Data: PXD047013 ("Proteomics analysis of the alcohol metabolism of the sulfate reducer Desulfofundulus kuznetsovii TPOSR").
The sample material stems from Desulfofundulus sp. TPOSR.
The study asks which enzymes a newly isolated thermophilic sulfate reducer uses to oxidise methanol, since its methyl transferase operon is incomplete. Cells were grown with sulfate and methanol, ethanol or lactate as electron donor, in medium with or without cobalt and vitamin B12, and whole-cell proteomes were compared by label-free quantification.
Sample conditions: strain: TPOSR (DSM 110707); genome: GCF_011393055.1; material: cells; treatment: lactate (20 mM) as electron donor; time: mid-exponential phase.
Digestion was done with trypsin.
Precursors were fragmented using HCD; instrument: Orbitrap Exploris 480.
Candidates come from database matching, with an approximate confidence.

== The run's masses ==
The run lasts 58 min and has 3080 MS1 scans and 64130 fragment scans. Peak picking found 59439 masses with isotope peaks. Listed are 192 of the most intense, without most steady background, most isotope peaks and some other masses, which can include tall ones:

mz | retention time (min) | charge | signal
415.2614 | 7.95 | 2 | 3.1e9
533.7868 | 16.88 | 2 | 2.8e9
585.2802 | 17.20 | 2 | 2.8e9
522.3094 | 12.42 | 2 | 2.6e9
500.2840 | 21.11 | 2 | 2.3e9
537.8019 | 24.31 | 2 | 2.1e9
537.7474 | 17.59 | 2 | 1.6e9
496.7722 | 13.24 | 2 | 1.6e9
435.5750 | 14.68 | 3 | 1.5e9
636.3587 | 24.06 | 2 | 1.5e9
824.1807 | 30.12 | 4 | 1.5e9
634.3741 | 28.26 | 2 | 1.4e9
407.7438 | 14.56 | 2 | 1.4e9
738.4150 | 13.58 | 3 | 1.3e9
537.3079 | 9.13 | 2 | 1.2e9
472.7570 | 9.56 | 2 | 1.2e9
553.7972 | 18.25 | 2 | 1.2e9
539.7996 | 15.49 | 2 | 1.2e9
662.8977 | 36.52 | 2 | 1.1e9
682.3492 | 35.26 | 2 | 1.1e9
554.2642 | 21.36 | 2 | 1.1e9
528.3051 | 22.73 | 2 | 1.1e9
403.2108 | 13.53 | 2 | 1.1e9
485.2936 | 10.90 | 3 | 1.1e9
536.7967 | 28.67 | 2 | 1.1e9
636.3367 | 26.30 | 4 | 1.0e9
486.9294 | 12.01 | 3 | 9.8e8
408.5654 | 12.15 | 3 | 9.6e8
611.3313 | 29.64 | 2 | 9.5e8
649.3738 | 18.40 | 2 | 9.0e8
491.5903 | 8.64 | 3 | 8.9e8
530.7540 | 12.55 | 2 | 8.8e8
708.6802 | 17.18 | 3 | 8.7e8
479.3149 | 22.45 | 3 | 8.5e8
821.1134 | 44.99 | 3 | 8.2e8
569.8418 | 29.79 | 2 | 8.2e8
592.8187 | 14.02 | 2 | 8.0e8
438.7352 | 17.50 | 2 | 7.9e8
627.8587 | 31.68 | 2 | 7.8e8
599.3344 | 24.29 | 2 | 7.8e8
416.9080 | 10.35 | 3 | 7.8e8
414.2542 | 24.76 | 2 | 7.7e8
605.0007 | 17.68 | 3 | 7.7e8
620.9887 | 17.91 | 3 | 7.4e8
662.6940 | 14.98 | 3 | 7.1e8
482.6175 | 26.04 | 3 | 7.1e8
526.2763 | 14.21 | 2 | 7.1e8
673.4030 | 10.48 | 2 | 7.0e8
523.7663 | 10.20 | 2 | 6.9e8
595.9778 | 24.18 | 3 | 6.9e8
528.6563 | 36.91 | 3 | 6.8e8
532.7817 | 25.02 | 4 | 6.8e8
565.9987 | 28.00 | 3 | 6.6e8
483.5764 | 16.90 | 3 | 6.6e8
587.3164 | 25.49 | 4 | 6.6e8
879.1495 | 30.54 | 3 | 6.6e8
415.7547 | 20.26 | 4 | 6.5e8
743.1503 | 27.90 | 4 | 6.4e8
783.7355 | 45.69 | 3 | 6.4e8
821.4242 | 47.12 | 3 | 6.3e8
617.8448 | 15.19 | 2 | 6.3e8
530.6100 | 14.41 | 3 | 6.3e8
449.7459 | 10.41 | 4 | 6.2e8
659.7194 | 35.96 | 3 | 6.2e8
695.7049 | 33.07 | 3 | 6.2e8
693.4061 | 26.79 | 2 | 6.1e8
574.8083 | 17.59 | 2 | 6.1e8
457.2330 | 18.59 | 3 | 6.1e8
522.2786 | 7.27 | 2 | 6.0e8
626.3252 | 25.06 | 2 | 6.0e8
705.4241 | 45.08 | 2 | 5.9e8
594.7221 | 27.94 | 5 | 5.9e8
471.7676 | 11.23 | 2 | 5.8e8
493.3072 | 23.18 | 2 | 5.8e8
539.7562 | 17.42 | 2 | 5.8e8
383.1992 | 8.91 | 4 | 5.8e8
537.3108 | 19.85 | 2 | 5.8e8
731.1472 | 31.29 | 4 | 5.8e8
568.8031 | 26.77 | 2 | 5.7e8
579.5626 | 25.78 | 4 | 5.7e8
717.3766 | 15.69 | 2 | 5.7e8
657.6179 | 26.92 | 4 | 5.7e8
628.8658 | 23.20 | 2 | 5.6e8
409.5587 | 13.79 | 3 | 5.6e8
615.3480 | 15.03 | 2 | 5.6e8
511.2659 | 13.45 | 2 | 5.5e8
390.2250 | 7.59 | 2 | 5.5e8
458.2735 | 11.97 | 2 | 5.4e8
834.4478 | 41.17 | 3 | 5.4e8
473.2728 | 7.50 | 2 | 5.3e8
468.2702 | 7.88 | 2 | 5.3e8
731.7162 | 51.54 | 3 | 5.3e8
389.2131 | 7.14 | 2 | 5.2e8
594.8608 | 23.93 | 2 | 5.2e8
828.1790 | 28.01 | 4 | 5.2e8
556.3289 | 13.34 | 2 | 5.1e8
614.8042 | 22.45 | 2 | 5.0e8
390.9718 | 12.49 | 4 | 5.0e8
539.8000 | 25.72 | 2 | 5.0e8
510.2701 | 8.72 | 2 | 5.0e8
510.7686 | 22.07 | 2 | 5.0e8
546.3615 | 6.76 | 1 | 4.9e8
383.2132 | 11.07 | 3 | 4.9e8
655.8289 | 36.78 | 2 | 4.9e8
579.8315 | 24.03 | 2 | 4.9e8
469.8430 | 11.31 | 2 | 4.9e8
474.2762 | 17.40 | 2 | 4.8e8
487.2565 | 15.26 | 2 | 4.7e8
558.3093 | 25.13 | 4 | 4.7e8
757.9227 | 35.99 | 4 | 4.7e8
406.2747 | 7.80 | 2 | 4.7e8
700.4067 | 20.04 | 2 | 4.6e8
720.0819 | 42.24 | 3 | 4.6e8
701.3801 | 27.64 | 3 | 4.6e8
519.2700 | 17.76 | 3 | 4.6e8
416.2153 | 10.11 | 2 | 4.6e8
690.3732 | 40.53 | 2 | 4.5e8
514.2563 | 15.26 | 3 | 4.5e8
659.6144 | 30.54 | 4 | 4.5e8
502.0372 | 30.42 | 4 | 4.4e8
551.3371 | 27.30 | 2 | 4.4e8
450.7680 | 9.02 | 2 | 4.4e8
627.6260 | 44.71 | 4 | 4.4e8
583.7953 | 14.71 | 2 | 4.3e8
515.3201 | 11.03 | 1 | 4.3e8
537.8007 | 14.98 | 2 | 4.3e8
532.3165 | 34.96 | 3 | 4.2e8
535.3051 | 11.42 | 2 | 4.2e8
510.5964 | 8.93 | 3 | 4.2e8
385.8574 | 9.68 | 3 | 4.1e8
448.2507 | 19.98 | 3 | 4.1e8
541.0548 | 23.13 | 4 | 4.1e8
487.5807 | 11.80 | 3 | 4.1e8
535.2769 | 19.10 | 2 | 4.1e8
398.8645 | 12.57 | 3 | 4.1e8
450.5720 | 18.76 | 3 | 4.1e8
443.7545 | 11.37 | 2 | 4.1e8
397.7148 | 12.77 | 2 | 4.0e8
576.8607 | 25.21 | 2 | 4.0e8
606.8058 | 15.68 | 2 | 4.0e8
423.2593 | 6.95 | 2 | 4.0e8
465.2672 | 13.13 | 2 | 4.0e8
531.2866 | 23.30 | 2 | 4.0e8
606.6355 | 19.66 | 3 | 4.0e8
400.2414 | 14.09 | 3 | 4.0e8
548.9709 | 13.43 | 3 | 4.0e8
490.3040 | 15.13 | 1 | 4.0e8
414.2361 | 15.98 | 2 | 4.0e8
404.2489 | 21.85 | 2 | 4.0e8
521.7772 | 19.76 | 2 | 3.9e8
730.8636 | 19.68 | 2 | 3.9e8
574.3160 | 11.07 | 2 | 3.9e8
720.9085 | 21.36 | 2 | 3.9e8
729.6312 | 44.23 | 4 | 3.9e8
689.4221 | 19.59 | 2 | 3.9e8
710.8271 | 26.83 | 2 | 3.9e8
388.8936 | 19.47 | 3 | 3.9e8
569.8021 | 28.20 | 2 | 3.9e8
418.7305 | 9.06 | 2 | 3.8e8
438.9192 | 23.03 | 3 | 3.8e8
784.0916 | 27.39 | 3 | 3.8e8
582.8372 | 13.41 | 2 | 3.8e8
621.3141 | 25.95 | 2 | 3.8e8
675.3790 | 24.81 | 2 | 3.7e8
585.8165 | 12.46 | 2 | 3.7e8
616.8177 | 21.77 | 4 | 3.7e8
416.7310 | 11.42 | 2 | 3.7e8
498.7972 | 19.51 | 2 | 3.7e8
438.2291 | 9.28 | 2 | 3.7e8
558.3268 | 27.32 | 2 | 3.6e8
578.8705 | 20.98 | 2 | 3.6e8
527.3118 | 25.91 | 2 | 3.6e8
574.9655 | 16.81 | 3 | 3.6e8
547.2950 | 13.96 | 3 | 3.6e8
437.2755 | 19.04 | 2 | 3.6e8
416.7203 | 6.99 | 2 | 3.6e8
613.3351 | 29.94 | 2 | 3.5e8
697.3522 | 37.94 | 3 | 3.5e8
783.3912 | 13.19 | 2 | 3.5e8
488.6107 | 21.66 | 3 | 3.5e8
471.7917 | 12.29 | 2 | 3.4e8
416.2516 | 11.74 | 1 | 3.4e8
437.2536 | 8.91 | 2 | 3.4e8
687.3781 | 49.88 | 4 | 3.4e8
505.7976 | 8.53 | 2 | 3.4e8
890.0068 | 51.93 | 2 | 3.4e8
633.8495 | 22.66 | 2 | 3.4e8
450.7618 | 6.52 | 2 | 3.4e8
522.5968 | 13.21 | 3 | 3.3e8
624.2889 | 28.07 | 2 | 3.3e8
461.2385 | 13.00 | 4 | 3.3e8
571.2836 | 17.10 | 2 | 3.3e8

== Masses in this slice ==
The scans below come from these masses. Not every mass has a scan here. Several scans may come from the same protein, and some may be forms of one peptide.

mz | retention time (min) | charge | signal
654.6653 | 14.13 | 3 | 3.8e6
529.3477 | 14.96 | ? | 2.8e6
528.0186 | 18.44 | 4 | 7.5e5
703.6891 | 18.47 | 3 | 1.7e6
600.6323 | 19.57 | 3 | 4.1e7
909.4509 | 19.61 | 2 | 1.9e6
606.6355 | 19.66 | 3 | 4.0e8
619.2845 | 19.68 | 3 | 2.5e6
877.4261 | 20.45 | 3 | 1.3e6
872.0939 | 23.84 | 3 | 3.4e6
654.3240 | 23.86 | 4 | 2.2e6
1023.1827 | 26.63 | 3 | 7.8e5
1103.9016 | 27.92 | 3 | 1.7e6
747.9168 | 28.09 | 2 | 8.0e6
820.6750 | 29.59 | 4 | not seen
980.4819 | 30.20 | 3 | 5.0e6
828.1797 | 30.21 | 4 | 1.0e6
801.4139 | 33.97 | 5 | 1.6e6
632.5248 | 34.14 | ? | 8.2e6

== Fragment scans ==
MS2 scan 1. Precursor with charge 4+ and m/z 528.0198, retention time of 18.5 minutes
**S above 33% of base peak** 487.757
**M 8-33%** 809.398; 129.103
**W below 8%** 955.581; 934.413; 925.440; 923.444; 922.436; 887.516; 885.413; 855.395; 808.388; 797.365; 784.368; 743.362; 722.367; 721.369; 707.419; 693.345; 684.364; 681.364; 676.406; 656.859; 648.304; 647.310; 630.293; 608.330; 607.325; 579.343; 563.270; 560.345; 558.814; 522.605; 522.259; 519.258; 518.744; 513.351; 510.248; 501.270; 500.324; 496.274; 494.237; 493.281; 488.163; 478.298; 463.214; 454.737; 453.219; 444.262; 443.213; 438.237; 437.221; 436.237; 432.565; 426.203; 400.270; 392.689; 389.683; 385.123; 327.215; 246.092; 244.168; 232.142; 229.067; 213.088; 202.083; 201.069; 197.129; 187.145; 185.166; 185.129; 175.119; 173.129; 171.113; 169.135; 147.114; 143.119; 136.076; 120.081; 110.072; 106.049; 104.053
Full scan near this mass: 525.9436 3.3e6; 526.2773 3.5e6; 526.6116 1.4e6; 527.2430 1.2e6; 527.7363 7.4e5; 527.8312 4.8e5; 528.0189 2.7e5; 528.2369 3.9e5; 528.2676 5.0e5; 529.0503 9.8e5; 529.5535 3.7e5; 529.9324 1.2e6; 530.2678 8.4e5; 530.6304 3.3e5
Annotation: y1 +K 147.114, y2 +P 244.168, y3 +R 400.270, y4 +I 513.351, y5 +Y 676.406, y7 +PN 887.516, y7++ 444.262, y10++ +DVN 608.330, y11++ +P 656.859, y11+++ 438.237, b7 797.365, b15++ 855.395, y1-H2O 129.103, b5-H2O 563.270, Imm-M 104.053, Imm-Y 136.076
Peptide: YKGMTTDPDVNPNYIRPK, highly likely
From: Adenylylsulfate reductase subunit A (SAMN02745219_03058, A0A1M6L506, Desulfofundulus thermosubterraneus)

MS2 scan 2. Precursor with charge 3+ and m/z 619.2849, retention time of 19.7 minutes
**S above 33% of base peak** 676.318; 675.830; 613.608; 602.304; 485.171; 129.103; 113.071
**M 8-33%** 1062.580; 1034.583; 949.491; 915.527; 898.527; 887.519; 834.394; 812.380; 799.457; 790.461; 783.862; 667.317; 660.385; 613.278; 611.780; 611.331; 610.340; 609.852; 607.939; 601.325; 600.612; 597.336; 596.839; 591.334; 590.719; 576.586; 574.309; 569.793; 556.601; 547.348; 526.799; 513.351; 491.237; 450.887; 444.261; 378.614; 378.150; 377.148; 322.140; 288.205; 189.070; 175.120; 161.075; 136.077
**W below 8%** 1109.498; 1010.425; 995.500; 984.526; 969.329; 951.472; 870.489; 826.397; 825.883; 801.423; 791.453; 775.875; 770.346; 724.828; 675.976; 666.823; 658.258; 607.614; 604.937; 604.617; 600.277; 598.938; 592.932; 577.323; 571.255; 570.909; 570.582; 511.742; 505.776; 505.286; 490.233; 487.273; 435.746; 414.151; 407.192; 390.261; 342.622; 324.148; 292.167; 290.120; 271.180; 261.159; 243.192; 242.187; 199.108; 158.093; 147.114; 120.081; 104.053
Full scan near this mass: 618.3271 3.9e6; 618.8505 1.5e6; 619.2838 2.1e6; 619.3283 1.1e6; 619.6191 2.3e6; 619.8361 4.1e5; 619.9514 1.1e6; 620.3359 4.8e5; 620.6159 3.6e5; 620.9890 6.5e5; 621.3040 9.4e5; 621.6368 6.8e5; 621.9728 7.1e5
Annotation: y1 +K 147.114, y4 +IRP 513.351, y6 +NY 790.461, y7 +P 887.519, y7++ 444.261, y11++ 675.830, y13++ +TD 783.862, y14++ +T 834.394, y14+++ 556.601, y15+++ +M 600.277, b2 +GM 189.070, b3 +T 290.120, b9 969.329, y1-H2O 129.103, y7-NH3 870.489, y7-NH3++ 435.746, y8-NH3 984.526, y11-H2O++ 666.823, y11-NH3++ 667.317, y12-NH3++ 724.828, y14-NH3++ 825.883, a2 161.075, precursor-H2O+++ 613.278, precursor-NH3+++ 613.608, Imm-M 104.053, Imm-Y 136.077, y15+++ 13C 600.612
Peptide: GMTTDPDVNPNYIRPK plus a calcium ion in place of two protons (+37.947 Da), site not determined, about even
From: Adenylylsulfate reductase subunit A (SAMN02745219_03058, A0A1M6L506, Desulfofundulus thermosubterraneus), if the peptide is right

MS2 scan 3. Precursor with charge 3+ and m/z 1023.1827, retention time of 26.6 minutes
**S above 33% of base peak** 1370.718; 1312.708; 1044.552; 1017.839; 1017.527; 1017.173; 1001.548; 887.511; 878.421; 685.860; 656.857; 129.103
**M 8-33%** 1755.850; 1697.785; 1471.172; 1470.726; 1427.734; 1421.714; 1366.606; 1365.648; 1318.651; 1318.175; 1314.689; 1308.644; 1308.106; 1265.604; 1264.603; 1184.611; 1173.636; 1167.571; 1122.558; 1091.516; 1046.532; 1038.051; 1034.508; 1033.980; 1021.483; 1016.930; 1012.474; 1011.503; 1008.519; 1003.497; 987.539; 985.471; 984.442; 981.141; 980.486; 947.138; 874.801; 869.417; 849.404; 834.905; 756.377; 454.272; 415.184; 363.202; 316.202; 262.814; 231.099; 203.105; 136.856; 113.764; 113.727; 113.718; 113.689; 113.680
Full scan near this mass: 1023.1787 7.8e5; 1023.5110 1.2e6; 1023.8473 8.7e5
Relative to scan 1, this peptide measures about 958.48 Da heavier. The peaks in common include that scan's y7 and y11++. Moved by the same mass: scan 1's b7 to 1755.850 (b15 here).
Annotation: y7 887.511, y8 +N 1001.548, y11 +PDV 1312.708, y11++ 656.857, y12 +D 1427.734, y24++ 1421.714, y25+++ +P 980.486, b4 454.272, b9 1122.558, b15 1755.850, b15++ 878.421, b17++ +PD 984.442, b18++ +V 1033.980, y1-H2O 129.103, y13-NH3++ 756.377, y18-NH3++ 1046.532, b15-H2O++ 869.417, precursor-H2O+++ 1017.173, internal TTDP 415.184
Peptide: KPLDTFEQYKGMTTDPDVNPNYIRPK, highly likely
From: Adenylylsulfate reductase subunit A (SAMN02745219_03058, A0A1M6L506, Desulfofundulus thermosubterraneus)

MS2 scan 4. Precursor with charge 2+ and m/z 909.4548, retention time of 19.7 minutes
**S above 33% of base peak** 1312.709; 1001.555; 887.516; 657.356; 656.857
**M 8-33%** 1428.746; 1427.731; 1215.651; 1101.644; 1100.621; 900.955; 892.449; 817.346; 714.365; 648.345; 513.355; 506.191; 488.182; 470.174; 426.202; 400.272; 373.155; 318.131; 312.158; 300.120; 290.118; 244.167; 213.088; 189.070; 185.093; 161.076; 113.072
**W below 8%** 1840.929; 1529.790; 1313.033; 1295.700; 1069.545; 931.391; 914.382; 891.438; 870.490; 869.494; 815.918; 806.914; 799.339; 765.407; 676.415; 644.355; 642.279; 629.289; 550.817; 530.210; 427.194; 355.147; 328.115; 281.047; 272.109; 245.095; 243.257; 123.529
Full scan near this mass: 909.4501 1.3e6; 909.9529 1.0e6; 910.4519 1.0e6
Against scan 1, the neutral mass is about 291.16 Da lighter. Recurring here: that scan's y2, y3, y4, y5, y7 and y11++.
Annotation: y2 +PK 244.167, y3 +R 400.272, y4 +I 513.355, y5 +Y 676.415, y7 +PN 887.516, y8 +N 1001.555, y9 +V 1100.621, y9++ 550.817, y10 +D 1215.651, y11 +P 1312.709, y11++ 656.857, y12 +D 1427.731, y12++ 714.365, b2 +GM 189.070, b3 +T 290.118, b5 +TD 506.191, b8 +PDV 817.346, b9 +N 931.391, y7-NH3 870.490, y11-NH3 1295.700, y11-NH3++ 648.345, y14-NH3++ 806.914, b3-H2O 272.109, b4-H2O 373.155, b5-H2O 488.182, b8-H2O 799.339, a2 161.076, internal DP-CO 185.093, internal DP 213.088, internal TTD-H2O 300.120, internal PDV 312.158, internal TTD 318.131, internal DPD 328.115, internal PDVN 426.202, internal PNYIR 644.355, y11++ 13C 657.356, y12 13C 1428.746
Peptide: GMTTDPDVNPNYIRPK, almost certain
From: Adenylylsulfate reductase subunit A (SAMN02745219_03058, A0A1M6L506, Desulfofundulus thermosubterraneus)

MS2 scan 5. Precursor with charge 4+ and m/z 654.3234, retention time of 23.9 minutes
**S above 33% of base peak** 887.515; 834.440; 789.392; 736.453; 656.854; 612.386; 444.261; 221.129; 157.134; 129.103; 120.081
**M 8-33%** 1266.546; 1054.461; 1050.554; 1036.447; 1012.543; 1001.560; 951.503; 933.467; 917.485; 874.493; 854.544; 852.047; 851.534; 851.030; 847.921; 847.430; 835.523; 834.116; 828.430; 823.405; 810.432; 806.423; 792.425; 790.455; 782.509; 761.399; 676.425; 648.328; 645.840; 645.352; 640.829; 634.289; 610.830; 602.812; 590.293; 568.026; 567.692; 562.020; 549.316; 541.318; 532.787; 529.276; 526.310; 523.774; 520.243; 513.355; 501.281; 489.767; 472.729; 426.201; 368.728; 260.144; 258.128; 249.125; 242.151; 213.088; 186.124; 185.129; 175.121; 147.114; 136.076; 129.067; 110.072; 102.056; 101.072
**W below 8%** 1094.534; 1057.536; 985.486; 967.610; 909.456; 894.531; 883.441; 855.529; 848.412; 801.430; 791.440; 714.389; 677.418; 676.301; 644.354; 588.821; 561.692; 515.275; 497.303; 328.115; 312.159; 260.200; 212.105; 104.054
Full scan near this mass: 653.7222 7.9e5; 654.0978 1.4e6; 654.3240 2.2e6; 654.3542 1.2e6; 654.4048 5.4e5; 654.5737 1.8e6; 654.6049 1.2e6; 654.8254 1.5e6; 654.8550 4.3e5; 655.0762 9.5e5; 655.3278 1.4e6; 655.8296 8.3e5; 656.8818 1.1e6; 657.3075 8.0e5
Relative to scan 3, the neutral mass is about 453.26 Da lighter. Shared peaks include that scan's y7, y8 and y11++.
Annotation: y1 +K 147.114, y4 +IRP 513.355, y5 +Y 676.425, y6 +N 790.455, y7 +P 887.515, y7++ 444.261, y8 +N 1001.560, y8++ 501.281, y11++ +PDV 656.854, y16++ 909.456, y20+++ 789.392, b2 +TF 249.125, b21+++ 823.405, y1-H2O 129.103, y14-H2O++ 806.423, a2 221.129, internal PDV 312.159, internal DPD 328.115, internal PDVN 426.201, internal PNYIR 644.354, Imm-Q 101.072, Imm-E 102.056, Imm-M 104.054, Imm-F 120.081, Imm-Y 136.076
Peptide: TFEQYKGMTTDPDVNPNYIRPK, highly likely
From: Adenylylsulfate reductase subunit A (SAMN02745219_03058, A0A1M6L506, Desulfofundulus thermosubterraneus)

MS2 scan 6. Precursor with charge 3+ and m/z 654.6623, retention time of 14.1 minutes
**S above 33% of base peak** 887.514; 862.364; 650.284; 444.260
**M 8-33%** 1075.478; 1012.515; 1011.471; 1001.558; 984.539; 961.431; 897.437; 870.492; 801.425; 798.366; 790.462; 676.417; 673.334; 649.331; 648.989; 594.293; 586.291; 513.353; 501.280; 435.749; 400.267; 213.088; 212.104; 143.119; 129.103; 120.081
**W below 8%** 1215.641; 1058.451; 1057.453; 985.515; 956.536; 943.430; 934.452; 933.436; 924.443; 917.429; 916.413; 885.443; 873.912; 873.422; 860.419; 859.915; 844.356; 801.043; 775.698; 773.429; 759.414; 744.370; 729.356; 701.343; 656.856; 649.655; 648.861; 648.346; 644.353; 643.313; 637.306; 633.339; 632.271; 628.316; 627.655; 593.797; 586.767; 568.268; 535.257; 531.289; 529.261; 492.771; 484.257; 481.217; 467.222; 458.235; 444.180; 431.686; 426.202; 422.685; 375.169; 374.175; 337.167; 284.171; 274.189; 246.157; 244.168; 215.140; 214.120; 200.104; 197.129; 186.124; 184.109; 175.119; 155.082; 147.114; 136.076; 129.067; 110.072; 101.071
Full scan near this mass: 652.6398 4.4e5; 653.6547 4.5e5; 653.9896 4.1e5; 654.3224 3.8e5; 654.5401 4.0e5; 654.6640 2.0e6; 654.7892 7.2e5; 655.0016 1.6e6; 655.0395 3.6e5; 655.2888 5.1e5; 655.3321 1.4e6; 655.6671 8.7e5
Against scan 4, the neutral mass is about 144.07 Da heavier. Recurring here: scan 4's y2, y3, y4, y5, y7, y8, y10 and y11++. Moved by the same mass: that scan's b8 to 961.431 (b9 here), b9 to 1075.478 (b10 here).
Annotation: y1 +K 147.114, y2 +P 244.168, y3 +R 400.267, y4 +I 513.353, y5 +Y 676.417, y6 +N 790.462, y7 +P 887.514, y7++ 444.260, y8 +N 1001.558, y8++ 501.280, y10 +DV 1215.641, y11++ +P 656.856, b2 +KG 186.124, b5 +M[Oxidation]TT 535.257, b6 +D 650.284, b7++ +P 374.175, b8 +D 862.364, b8++ 431.686, b9 +V 961.431, b9++ 481.217, b10 +N 1075.478, b11++ +P 586.767, b15++ 859.915, y1-H2O 129.103, y6-NH3 773.429, y7-NH3 870.492, y7-NH3++ 435.749, y8-NH3 984.539, y8-NH3++ 492.771, y11-NH3++ 648.346, b6-H2O 632.271, b8-CH4SO 798.366, b8-H2O 844.356, b8-H2O++ 422.685, b9-CH4SO 897.437, b9-H2O 943.430, b10-NH3 1058.451, a9 933.436, precursor-NH3+++ 648.989, internal NP-CO 184.109, internal NP 212.104, internal DP 213.088, internal VN 214.120, internal PNY 375.169, internal PDVN 426.202, internal PNYIR 644.353, Imm-Y 136.076, b15++ 13C 860.419
Peptide: KGM[Oxidation]TTDPDVNPNYIRPK, almost certain
From: Adenylylsulfate reductase subunit A (SAMN02745219_03058, A0A1M6L506, Desulfofundulus thermosubterraneus)

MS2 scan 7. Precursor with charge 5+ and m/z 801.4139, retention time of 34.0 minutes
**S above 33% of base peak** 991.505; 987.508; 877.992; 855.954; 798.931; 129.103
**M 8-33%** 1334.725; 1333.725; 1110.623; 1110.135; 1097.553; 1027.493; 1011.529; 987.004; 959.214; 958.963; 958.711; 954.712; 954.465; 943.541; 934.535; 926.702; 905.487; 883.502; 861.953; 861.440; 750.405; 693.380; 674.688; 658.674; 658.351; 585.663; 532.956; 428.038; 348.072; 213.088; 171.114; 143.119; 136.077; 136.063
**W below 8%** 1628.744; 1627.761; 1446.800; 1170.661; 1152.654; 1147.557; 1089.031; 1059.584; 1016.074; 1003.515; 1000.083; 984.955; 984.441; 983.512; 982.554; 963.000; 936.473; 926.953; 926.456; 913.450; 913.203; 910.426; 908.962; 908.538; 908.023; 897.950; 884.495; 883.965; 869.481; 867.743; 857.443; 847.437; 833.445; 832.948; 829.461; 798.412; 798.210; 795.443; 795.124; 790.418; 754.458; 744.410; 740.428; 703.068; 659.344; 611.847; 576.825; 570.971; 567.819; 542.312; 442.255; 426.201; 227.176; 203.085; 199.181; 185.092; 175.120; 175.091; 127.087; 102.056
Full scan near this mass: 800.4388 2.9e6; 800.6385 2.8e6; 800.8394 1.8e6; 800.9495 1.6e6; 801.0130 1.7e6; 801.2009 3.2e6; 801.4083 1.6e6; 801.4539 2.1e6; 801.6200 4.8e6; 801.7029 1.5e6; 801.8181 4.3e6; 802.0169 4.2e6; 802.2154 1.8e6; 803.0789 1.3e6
Annotation: y1 +R 175.120, y9++ 611.847, y10++ +Y 693.380, y11++ +N 750.405, y12++ +P 798.931, y12+++ 532.956, y13++ +N 855.954, y13+++ 570.971, y14++ +V 905.487, y15++ +D 963.000, y16++ +P 1011.529, y16+++ 674.688, b14++ 832.948, b17++ +TTD 991.505, b19++ +PD 1097.553, y7-NH3 936.473, y12-NH3++ 790.418, y13-NH3++ 847.437, b19-NH3++ 1089.031, internal PDVN 426.201, Imm-E 102.056, Imm-Y 136.077, b14++ 13C 833.445
Peptide: VLKPLD[Methyl]TFEQYKGMTTDPDVNPNYIRPKQFMFR, less likely; alternatively VLKPLDTFEQYKGMTTD[Methyl]PDVNPNYIRPKQFMFR, less likely; alternatively VLKPLDTFEQYK[Methyl]GMTTDPDVNPNYIRPKQFMFR, less likely; alternatively VLKPLDTFE[Methyl]QYKGMTTDPDVNPNYIRPKQFMFR, less likely
From: Adenylylsulfate reductase subunit A (SAMN02745219_03058, A0A1M6L506, Desulfofundulus thermosubterraneus), if the peptide is right

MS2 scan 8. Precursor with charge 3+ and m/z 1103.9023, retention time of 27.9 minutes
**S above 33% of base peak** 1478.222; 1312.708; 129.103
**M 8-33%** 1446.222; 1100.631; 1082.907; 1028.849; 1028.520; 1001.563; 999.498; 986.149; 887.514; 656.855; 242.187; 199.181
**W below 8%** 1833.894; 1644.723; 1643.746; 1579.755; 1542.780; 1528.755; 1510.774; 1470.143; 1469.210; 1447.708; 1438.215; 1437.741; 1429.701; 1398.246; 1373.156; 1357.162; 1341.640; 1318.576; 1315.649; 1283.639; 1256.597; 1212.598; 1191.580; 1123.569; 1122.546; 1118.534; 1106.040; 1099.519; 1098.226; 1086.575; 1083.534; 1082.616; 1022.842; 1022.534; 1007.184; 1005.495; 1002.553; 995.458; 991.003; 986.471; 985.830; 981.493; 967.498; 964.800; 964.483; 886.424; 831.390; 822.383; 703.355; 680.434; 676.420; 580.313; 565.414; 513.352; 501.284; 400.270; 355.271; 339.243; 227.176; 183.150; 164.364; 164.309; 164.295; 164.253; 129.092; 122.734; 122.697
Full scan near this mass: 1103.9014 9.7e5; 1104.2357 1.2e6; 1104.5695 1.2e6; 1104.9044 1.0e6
Annotation: y3 +RPK 400.270, y4 +I 513.352, y5 +Y 676.420, y7 +PN 887.514, y8 +N 1001.563, y8++ 501.284, y9 +V 1100.631, y11 +PD 1312.708, y11++ 656.855, y13 +TD 1528.755, y16 +GM[Oxidation]T 1833.894, y17++ +K 981.493, y20++ +EQY 1191.580, y22++ +TF 1315.649, y23++ +D 1373.156, y24++ +L 1429.701, y25++ +P 1478.222, b3 +VLK[Methyl] 355.271, b5 +PL 565.414, b6 +D 680.434, b17++ 999.498, y1-H2O 129.103, y13-H2O 1510.774, y19-NH3++ 1118.534, y21-NH3++ 1256.597, y22-CH4SO++ 1283.639, y25-CH4SO++ 1446.222, y25-H2O++ 1469.210, b17-NH3++ 991.003, precursor-NH3+++ 1098.226
Peptide: VLK[Methyl]PLDTFEQYKGM[Oxidation]TTDPDVNPNYIRPK, about even
From: Adenylylsulfate reductase subunit A (SAMN02745219_03058, A0A1M6L506, Desulfofundulus thermosubterraneus), if the peptide is right

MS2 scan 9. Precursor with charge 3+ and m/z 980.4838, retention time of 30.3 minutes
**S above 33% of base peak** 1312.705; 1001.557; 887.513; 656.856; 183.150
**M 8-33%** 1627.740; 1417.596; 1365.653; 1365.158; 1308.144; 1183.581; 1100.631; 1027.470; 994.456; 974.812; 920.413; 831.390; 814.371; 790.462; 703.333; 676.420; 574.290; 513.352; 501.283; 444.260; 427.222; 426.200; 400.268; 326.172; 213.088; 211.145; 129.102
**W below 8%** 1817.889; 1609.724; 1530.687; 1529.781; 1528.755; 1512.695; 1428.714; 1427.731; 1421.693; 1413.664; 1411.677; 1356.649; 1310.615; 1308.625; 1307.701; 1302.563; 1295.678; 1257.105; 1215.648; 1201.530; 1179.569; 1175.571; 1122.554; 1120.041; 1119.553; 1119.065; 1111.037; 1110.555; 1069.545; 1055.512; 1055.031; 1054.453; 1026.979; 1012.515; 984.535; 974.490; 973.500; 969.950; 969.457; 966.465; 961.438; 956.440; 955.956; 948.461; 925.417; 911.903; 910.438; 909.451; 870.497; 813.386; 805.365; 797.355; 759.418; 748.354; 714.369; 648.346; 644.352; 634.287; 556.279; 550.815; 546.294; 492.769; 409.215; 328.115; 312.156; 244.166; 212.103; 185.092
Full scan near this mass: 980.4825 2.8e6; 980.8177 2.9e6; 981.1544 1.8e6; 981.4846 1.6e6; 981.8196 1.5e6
Relative to scan 3, this peptide measures about 128.10 Da lighter. The peaks in common include scan 3's y7, y8, y11, y11++, y12 and y24++. Shifted by that mass, divided by the ion's charge: that scan's b4 to 326.172 (b3 here), b9 to 994.456 (b8 here), b15 to 1627.740 (b14 here), b15++ to 814.371 (b14++ here), b17++ to 920.413 (b16++ here).
Annotation: y2 +PK 244.166, y3 +R 400.268, y4 +I 513.352, y5 +Y 676.420, y6 +N 790.462, y7 +P 887.513, y7++ 444.260, y8 +N 1001.557, y8++ 501.283, y9 +V 1100.631, y9++ 550.815, y10 +D 1215.648, y11 +P 1312.705, y11++ 656.856, y12 +D 1427.731, y12++ 714.369, y16 1817.889, y16++ 909.451, y17++ +K 973.500, y18++ +Y 1055.031, y19++ +Q 1119.065, y20++ +E 1183.581, y21++ +F 1257.105, y23++ +DT 1365.158, y23+++ 910.438, y24++ +L 1421.693, b2 +PL 211.145, b3 +D 326.172, b4 +T 427.222, b5 +F 574.290, b6 +E 703.333, b7 +Q 831.390, b8 +Y 994.456, b9 +K 1122.554, b10 +G 1179.569, b11 +M 1310.615, b12 +T 1411.677, b13 +T 1512.695, b14 +D 1627.740, b14++ 814.371, b16++ +PD 920.413, b17++ +V 969.950, b18++ +N 1026.979, y1-H2O 129.102, y7-NH3 870.497, y8-NH3 984.535, y8-NH3++ 492.769, y11-NH3 1295.678, y11-NH3++ 648.346, y19-NH3++ 1110.555, y23-NH3++ 1356.649, b4-H2O 409.215, b5-H2O 556.279, b7-H2O 813.386, b13-NH3++ 748.354, b14-H2O 1609.724, b14-H2O++ 805.365, b16-NH3++ 911.903, b17-NH3++ 961.438, a2 183.150, a5 546.294, a8 966.465, precursor-H2O+++ 974.490, precursor-NH3+++ 974.812, internal DP-CO 185.092, internal NP 212.103, internal DP 213.088, internal PDV 312.156, internal DPD 328.115, internal PDVN 426.200, internal PNYIR 644.352, y23++ 13C 1365.653
Peptide: PLDTFEQYKGMTTDPDVNPNYIRPK, almost certain
From: Adenylylsulfate reductase subunit A (SAMN02745219_03058, A0A1M6L506, Desulfofundulus thermosubterraneus)

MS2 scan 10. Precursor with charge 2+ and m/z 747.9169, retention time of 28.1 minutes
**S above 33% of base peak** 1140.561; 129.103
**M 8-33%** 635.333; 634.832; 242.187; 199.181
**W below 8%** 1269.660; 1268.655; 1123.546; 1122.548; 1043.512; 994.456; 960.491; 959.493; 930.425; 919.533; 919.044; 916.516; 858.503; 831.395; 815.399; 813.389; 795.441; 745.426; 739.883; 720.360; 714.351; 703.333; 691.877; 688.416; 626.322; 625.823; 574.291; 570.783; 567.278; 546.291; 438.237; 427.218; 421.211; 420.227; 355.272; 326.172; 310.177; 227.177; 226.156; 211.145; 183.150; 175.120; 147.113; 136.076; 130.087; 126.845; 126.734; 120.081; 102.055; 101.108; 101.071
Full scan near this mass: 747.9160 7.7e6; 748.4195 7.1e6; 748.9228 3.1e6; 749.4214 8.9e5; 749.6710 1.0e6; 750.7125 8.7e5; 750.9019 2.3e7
Annotation: no assignments
Peptide: unknown

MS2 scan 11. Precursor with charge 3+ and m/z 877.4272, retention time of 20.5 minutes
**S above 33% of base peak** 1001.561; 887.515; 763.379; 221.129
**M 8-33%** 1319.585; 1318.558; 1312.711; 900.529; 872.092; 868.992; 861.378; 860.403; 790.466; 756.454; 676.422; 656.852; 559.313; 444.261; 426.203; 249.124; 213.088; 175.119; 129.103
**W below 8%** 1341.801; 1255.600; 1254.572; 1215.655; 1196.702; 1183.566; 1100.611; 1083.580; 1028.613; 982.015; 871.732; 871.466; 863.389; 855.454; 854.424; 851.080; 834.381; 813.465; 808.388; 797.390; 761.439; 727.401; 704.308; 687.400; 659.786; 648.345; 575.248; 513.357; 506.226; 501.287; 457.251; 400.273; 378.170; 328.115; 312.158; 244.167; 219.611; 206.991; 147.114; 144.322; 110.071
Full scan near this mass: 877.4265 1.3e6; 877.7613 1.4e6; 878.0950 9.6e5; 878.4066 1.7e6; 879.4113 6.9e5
Compared with scan 5, this peptide measures about 16.00 Da heavier. The peaks in common include scan 5's y4, y5, y6, y7, y7++, y8, y8++ and y11++.
Annotation: y1 +K 147.114, y2 +P 244.167, y3 +R 400.273, y4 +I 513.357, y5 +Y 676.422, y6 +N 790.466, y7 +P 887.515, y7++ 444.261, y8 +N 1001.561, y8++ 501.287, y9 +V 1100.611, y10 +D 1215.655, y11 +P 1312.711, y11++ 656.852, b2 +TF 249.124, b3 +E 378.170, b4 +Q 506.226, b6 +YK 797.390, b7 +G 854.424, b11 1318.558, b11++ 659.786, y1-H2O 129.103, y9-NH3 1083.580, y11-NH3++ 648.345, b11-CH4SO 1254.572, b15-H2O++ 863.389, a2 221.129, internal DP 213.088, internal PDV 312.158, internal DPD 328.115, internal PDVN 426.203
Peptide: TFEQYKGM[Oxidation]TTDPDVNPNYIRPK, almost certain
From: Adenylylsulfate reductase subunit A (SAMN02745219_03058, A0A1M6L506, Desulfofundulus thermosubterraneus)

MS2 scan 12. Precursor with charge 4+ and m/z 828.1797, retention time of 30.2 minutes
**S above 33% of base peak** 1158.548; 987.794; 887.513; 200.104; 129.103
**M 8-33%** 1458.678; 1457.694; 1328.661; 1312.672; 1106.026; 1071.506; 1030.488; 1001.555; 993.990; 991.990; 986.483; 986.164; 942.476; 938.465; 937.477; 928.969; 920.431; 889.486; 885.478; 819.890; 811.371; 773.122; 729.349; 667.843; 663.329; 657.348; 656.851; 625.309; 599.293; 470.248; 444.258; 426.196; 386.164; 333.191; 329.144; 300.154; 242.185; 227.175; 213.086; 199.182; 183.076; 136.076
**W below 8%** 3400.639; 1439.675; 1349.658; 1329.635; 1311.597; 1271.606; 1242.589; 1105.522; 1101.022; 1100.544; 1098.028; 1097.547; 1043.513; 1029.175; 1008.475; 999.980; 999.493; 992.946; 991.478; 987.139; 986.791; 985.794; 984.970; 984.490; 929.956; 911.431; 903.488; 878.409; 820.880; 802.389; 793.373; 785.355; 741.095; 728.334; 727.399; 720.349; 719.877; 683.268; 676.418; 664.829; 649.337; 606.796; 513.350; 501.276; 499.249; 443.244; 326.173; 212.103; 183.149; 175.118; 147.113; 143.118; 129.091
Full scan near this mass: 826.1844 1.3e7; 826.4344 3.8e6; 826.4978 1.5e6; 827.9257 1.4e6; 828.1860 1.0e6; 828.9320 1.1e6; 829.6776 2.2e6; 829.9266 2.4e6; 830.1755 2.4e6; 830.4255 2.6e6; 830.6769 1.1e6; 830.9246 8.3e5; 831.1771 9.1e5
Annotation: no assignments
Peptide: unidentified

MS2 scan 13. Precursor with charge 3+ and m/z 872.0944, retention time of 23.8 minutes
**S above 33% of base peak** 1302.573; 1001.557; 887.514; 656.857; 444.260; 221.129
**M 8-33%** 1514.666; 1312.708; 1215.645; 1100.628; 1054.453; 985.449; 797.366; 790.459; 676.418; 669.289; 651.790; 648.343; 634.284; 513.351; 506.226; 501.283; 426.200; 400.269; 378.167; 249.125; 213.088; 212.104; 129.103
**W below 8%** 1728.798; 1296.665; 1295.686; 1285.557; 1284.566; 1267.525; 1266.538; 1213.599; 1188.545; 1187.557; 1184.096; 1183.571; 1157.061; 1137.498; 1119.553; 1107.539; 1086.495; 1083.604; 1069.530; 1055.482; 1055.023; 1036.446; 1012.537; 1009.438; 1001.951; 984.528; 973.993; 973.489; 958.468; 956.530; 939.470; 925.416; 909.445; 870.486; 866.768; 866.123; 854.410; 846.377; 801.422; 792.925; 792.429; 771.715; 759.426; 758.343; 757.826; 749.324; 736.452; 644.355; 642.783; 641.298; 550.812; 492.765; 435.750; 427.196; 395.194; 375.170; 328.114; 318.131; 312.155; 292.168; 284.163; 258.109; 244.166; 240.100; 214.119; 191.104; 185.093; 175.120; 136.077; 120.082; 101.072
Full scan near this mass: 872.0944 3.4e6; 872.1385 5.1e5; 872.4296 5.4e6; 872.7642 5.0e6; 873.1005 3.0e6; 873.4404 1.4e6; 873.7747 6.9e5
Same neutral mass as scan 5, in a different charge state and at about the same time. Recurring here: scan 5's y5, y6, y7, y7++, y8, y8++, y11++ and y16++.
Annotation: y2 +PK 244.166, y3 +R 400.269, y4 +I 513.351, y5 +Y 676.418, y6 +N 790.459, y7 +P 887.514, y7++ 444.260, y8 +N 1001.557, y8++ 501.283, y9 +V 1100.628, y9++ 550.812, y10 +D 1215.645, y11 +P 1312.708, y11++ 656.857, y16++ 909.445, y17++ +K 973.489, y18++ +Y 1055.023, y20++ +EQ 1183.571, b2 +TF 249.125, b3 +E 378.167, b4 +Q 506.226, b5 +Y 669.289, b7 +KG 854.410, b8 +M 985.449, b9 +T 1086.495, b10 +T 1187.557, b11 +D 1302.573, b11++ 651.790, b13 +PD 1514.666, b13++ 757.826, y1-H2O 129.103, y7-NH3 870.486, y7-NH3++ 435.750, y8-NH3 984.528, y8-NH3++ 492.765, y9-NH3 1083.604, y11-NH3 1295.686, y11-NH3++ 648.343, b11-H2O 1284.566, b11-NH3 1285.557, b11-H2O++ 642.783, b13-NH3++ 749.324, a2 221.129, a5 641.298, internal DP-CO 185.093, internal NP 212.104, internal DP 213.088, internal VN 214.119, internal EQ-H2O 240.100, internal EQ 258.109, internal YK 292.168, internal PDV 312.155, internal TTD 318.131, internal DPD 328.114, internal PNY 375.170, internal PDVN 426.200, internal PNYIR 644.355, Imm-Q 101.072, Imm-F 120.082, Imm-Y 136.077, y17++ 13C 973.993
Peptide: TFEQYKGMTTDPDVNPNYIRPK, almost certain
From: Adenylylsulfate reductase subunit A (SAMN02745219_03058, A0A1M6L506, Desulfofundulus thermosubterraneus)

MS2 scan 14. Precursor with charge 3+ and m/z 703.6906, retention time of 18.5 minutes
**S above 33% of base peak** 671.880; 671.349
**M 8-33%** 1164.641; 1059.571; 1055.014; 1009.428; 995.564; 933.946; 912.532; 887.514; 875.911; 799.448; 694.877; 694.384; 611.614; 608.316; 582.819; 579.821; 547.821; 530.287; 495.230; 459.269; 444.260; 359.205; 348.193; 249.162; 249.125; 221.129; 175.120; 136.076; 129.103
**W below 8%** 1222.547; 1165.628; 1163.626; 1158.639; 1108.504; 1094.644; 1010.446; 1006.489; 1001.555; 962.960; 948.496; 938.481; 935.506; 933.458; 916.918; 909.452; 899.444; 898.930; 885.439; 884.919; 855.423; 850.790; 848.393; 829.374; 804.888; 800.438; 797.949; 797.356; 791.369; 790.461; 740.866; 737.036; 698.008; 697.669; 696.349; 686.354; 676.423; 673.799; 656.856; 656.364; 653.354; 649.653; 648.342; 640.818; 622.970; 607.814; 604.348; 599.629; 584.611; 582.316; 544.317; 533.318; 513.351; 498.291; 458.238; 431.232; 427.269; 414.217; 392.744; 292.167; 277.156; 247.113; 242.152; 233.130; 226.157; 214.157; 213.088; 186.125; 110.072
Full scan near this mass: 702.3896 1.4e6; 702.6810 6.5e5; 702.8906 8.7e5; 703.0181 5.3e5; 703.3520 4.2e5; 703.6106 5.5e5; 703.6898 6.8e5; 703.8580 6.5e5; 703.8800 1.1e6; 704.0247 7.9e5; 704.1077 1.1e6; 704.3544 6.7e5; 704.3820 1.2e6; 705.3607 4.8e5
The same neutral mass as scan 1, at another charge and at about the same time. Recurring here: scan 1's b7, y4, y7, y7++ and y11++.
Annotation: y4 513.351, y5 +Y 676.423, y6 +N 790.461, y7 +P 887.514, y7++ 444.260, y8 +N 1001.555, y11++ +PDV 656.856, y16++ 909.452, b2 +YK 292.167, b7 797.356, b9 +PD 1009.428, b10 +V 1108.504, b11 +N 1222.547, b16++ 933.458, y1-H2O 129.103, y2-H2O 226.157, y11-NH3++ 648.342, precursor-NH3+++ 698.008, Imm-Y 136.076
Peptide: YKGMTTDPDVNPNYIRPK, highly likely
From: Adenylylsulfate reductase subunit A (SAMN02745219_03058, A0A1M6L506, Desulfofundulus thermosubterraneus)

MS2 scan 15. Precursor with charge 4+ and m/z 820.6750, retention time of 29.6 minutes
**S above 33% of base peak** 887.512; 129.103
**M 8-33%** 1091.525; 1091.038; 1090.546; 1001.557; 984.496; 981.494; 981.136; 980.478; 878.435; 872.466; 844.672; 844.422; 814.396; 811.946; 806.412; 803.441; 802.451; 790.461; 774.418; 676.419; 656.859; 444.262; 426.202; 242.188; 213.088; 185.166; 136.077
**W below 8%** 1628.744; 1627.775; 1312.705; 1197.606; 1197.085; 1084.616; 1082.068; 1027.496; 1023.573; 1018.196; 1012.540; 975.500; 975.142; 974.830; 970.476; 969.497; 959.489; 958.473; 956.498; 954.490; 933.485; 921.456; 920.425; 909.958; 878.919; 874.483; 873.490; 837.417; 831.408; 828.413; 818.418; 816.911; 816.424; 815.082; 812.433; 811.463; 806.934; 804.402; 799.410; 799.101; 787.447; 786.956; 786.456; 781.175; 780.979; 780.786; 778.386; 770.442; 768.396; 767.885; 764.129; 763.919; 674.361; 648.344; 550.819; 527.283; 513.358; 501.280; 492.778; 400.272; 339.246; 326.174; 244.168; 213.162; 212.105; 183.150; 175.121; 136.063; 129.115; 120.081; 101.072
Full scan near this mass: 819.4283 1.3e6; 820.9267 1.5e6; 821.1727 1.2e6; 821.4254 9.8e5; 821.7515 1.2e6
Relative to scan 3, this peptide measures about 212.14 Da heavier. Shared peaks include that scan's y7, y8, y11, y11++ and y25+++. Shifted by that mass, divided by the ion's charge: that scan's b15++ to 984.496 (b17++ here).
Annotation: y2 +PK 244.168, y3 +R 400.272, y4 +I 513.358, y5 +Y 676.419, y6 +N 790.461, y7 +P 887.512, y7++ 444.262, y8 +N 1001.557, y8++ 501.280, y9++ +V 550.819, y11 +PD 1312.705, y11++ 656.859, y25+++ 980.478, b2 +VL 213.162, b17++ 984.496, b19++ +PD 1090.546, b21++ +VN 1197.085, y1-H2O 129.103, y8-NH3++ 492.778, y11-NH3++ 648.344, y14-H2O++ 806.412, b17-H2O++ 975.500, a2 185.166, precursor-NH3++++ 816.424, internal PLD 326.174, internal PDVN 426.202, Imm-Q 101.072, Imm-F 120.081, Imm-R 129.115, Imm-Y 136.077
Peptide: VLKPLDTFEQYKGMTTDPDVNPNYIRPK, highly likely
From: Adenylylsulfate reductase subunit A (SAMN02745219_03058, A0A1M6L506, Desulfofundulus thermosubterraneus)

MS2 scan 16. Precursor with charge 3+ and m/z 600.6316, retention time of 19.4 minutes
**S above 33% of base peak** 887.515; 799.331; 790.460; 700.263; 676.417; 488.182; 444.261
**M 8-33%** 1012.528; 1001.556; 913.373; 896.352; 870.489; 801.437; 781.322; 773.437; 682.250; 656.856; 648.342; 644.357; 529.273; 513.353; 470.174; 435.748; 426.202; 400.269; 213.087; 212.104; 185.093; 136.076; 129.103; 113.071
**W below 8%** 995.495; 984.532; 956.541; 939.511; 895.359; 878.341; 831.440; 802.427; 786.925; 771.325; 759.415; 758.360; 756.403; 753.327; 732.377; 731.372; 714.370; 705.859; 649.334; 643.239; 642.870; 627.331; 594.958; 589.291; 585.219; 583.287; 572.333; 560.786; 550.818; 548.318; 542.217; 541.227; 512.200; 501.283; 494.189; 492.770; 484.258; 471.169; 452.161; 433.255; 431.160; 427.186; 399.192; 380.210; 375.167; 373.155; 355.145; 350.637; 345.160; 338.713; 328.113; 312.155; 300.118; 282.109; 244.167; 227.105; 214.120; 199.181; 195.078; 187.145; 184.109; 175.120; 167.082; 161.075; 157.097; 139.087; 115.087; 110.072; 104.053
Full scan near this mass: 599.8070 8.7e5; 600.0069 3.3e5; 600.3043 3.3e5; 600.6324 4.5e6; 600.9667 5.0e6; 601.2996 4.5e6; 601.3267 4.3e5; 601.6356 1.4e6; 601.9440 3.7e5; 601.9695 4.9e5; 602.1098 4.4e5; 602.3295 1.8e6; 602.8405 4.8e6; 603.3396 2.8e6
Annotation: y2 +PK 244.167, y3 +R 400.269, y4 +I 513.353, y5 +Y 676.417, y5++ 338.713, y6 +N 790.460, y7 +P 887.515, y7++ 444.261, y8 +N 1001.556, y8++ 501.283, y9++ +V 550.818, y11++ +PD 656.856, y12++ +D 714.370, b4 373.155, b5 +D 488.182, b7 +PD 700.263, b8 +V 799.331, b9 +N 913.373, y1-H2O 129.103, y6-NH3 773.437, y7-NH3 870.489, y7-NH3++ 435.748, y8-NH3 984.532, y8-NH3++ 492.770, y11-NH3++ 648.342, y12-NH3++ 705.859, b4-H2O 355.145, b5-H2O 470.174, b7-H2O 682.250, b8-H2O 781.322, b9-H2O 895.359, b9-NH3 896.352, a2 161.075, a4 345.160, precursor-NH3+++ 594.958, internal T[Dehydrated]T-CO 157.097, internal T[Dehydrated]T-H2O 167.082, internal NP-CO 184.109, internal T[Dehydrated]T 185.093, internal NP 212.104, internal DP 213.087, internal VN 214.120, internal T[Dehydrated]TD-H2O 282.109, internal T[Dehydrated]TD 300.118, internal PDV 312.155, internal DPD 328.113, internal PNY 375.167, internal PDVN 426.202, internal DPDV 427.186, internal MT[Dehydrated]TD 431.160, internal YIR 433.255, internal PNYIR 644.357, Imm-M 104.053, Imm-Y 136.076
Peptide: GMT[Dehydrated]TDPDVNPNYIRPK, about even; alternatively GMTT[Dehydrated]DPDVNPNYIRPK, about even
From: Adenylylsulfate reductase subunit A (SAMN02745219_03058, A0A1M6L506, Desulfofundulus thermosubterraneus)

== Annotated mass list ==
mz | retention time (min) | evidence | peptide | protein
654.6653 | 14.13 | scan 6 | KGM[Oxidation]TTDPDVNPNYIRPK | Adenylylsulfate reductase subunit A (A0A1M6L506)
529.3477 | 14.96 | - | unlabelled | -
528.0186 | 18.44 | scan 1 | YKGMTTDPDVNPNYIRPK | Adenylylsulfate reductase subunit A (A0A1M6L506)
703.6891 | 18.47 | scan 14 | YKGMTTDPDVNPNYIRPK | Adenylylsulfate reductase subunit A (A0A1M6L506)
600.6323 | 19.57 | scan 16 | GMT[Dehydrated]TDPDVNPNYIRPK (site uncertain) | Adenylylsulfate reductase subunit A (A0A1M6L506)
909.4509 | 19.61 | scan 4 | GMTTDPDVNPNYIRPK | Adenylylsulfate reductase subunit A (A0A1M6L506)
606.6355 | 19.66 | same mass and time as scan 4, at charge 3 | GMTTDPDVNPNYIRPK | Adenylylsulfate reductase subunit A (A0A1M6L506)
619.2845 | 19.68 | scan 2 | GMTTDPDVNPNYIRPK, carrying a calcium ion in place of two protons (+37.947 Da) at an undetermined site (only a guess) | Adenylylsulfate reductase subunit A (A0A1M6L506), if the peptide is right
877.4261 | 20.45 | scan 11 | TFEQYKGM[Oxidation]TTDPDVNPNYIRPK | Adenylylsulfate reductase subunit A (A0A1M6L506)
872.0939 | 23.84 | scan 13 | TFEQYKGMTTDPDVNPNYIRPK | Adenylylsulfate reductase subunit A (A0A1M6L506)
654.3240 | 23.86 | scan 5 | TFEQYKGMTTDPDVNPNYIRPK | Adenylylsulfate reductase subunit A (A0A1M6L506)
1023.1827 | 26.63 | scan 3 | KPLDTFEQYKGMTTDPDVNPNYIRPK | Adenylylsulfate reductase subunit A (A0A1M6L506)
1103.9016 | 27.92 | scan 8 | VLK[Methyl]PLDTFEQYKGM[Oxidation]TTDPDVNPNYIRPK (only a guess) | Adenylylsulfate reductase subunit A (A0A1M6L506), if the peptide is right
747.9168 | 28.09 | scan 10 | unlabelled | -
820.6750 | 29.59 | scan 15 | VLKPLDTFEQYKGMTTDPDVNPNYIRPK | Adenylylsulfate reductase subunit A (A0A1M6L506)
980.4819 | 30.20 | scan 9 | PLDTFEQYKGMTTDPDVNPNYIRPK | Adenylylsulfate reductase subunit A (A0A1M6L506)
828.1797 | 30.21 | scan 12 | unlabelled | -
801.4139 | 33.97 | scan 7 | VLKPLD[Methyl]TFEQYKGMTTDPDVNPNYIRPKQFMFR (only a guess) | Adenylylsulfate reductase subunit A (A0A1M6L506), if the peptide is right
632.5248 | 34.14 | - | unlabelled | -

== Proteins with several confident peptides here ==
- Scans 1, 3, 4, 5, 6, 9, 11, 13, 14, 15 and 16: 7 peptides of Adenylylsulfate reductase subunit A (SAMN02745219_03058, A0A1M6L506, Desulfofundulus thermosubterraneus). These scans cover residues 475-502 of its 627 residues. Scans 2, 7 and 8 may belong here too.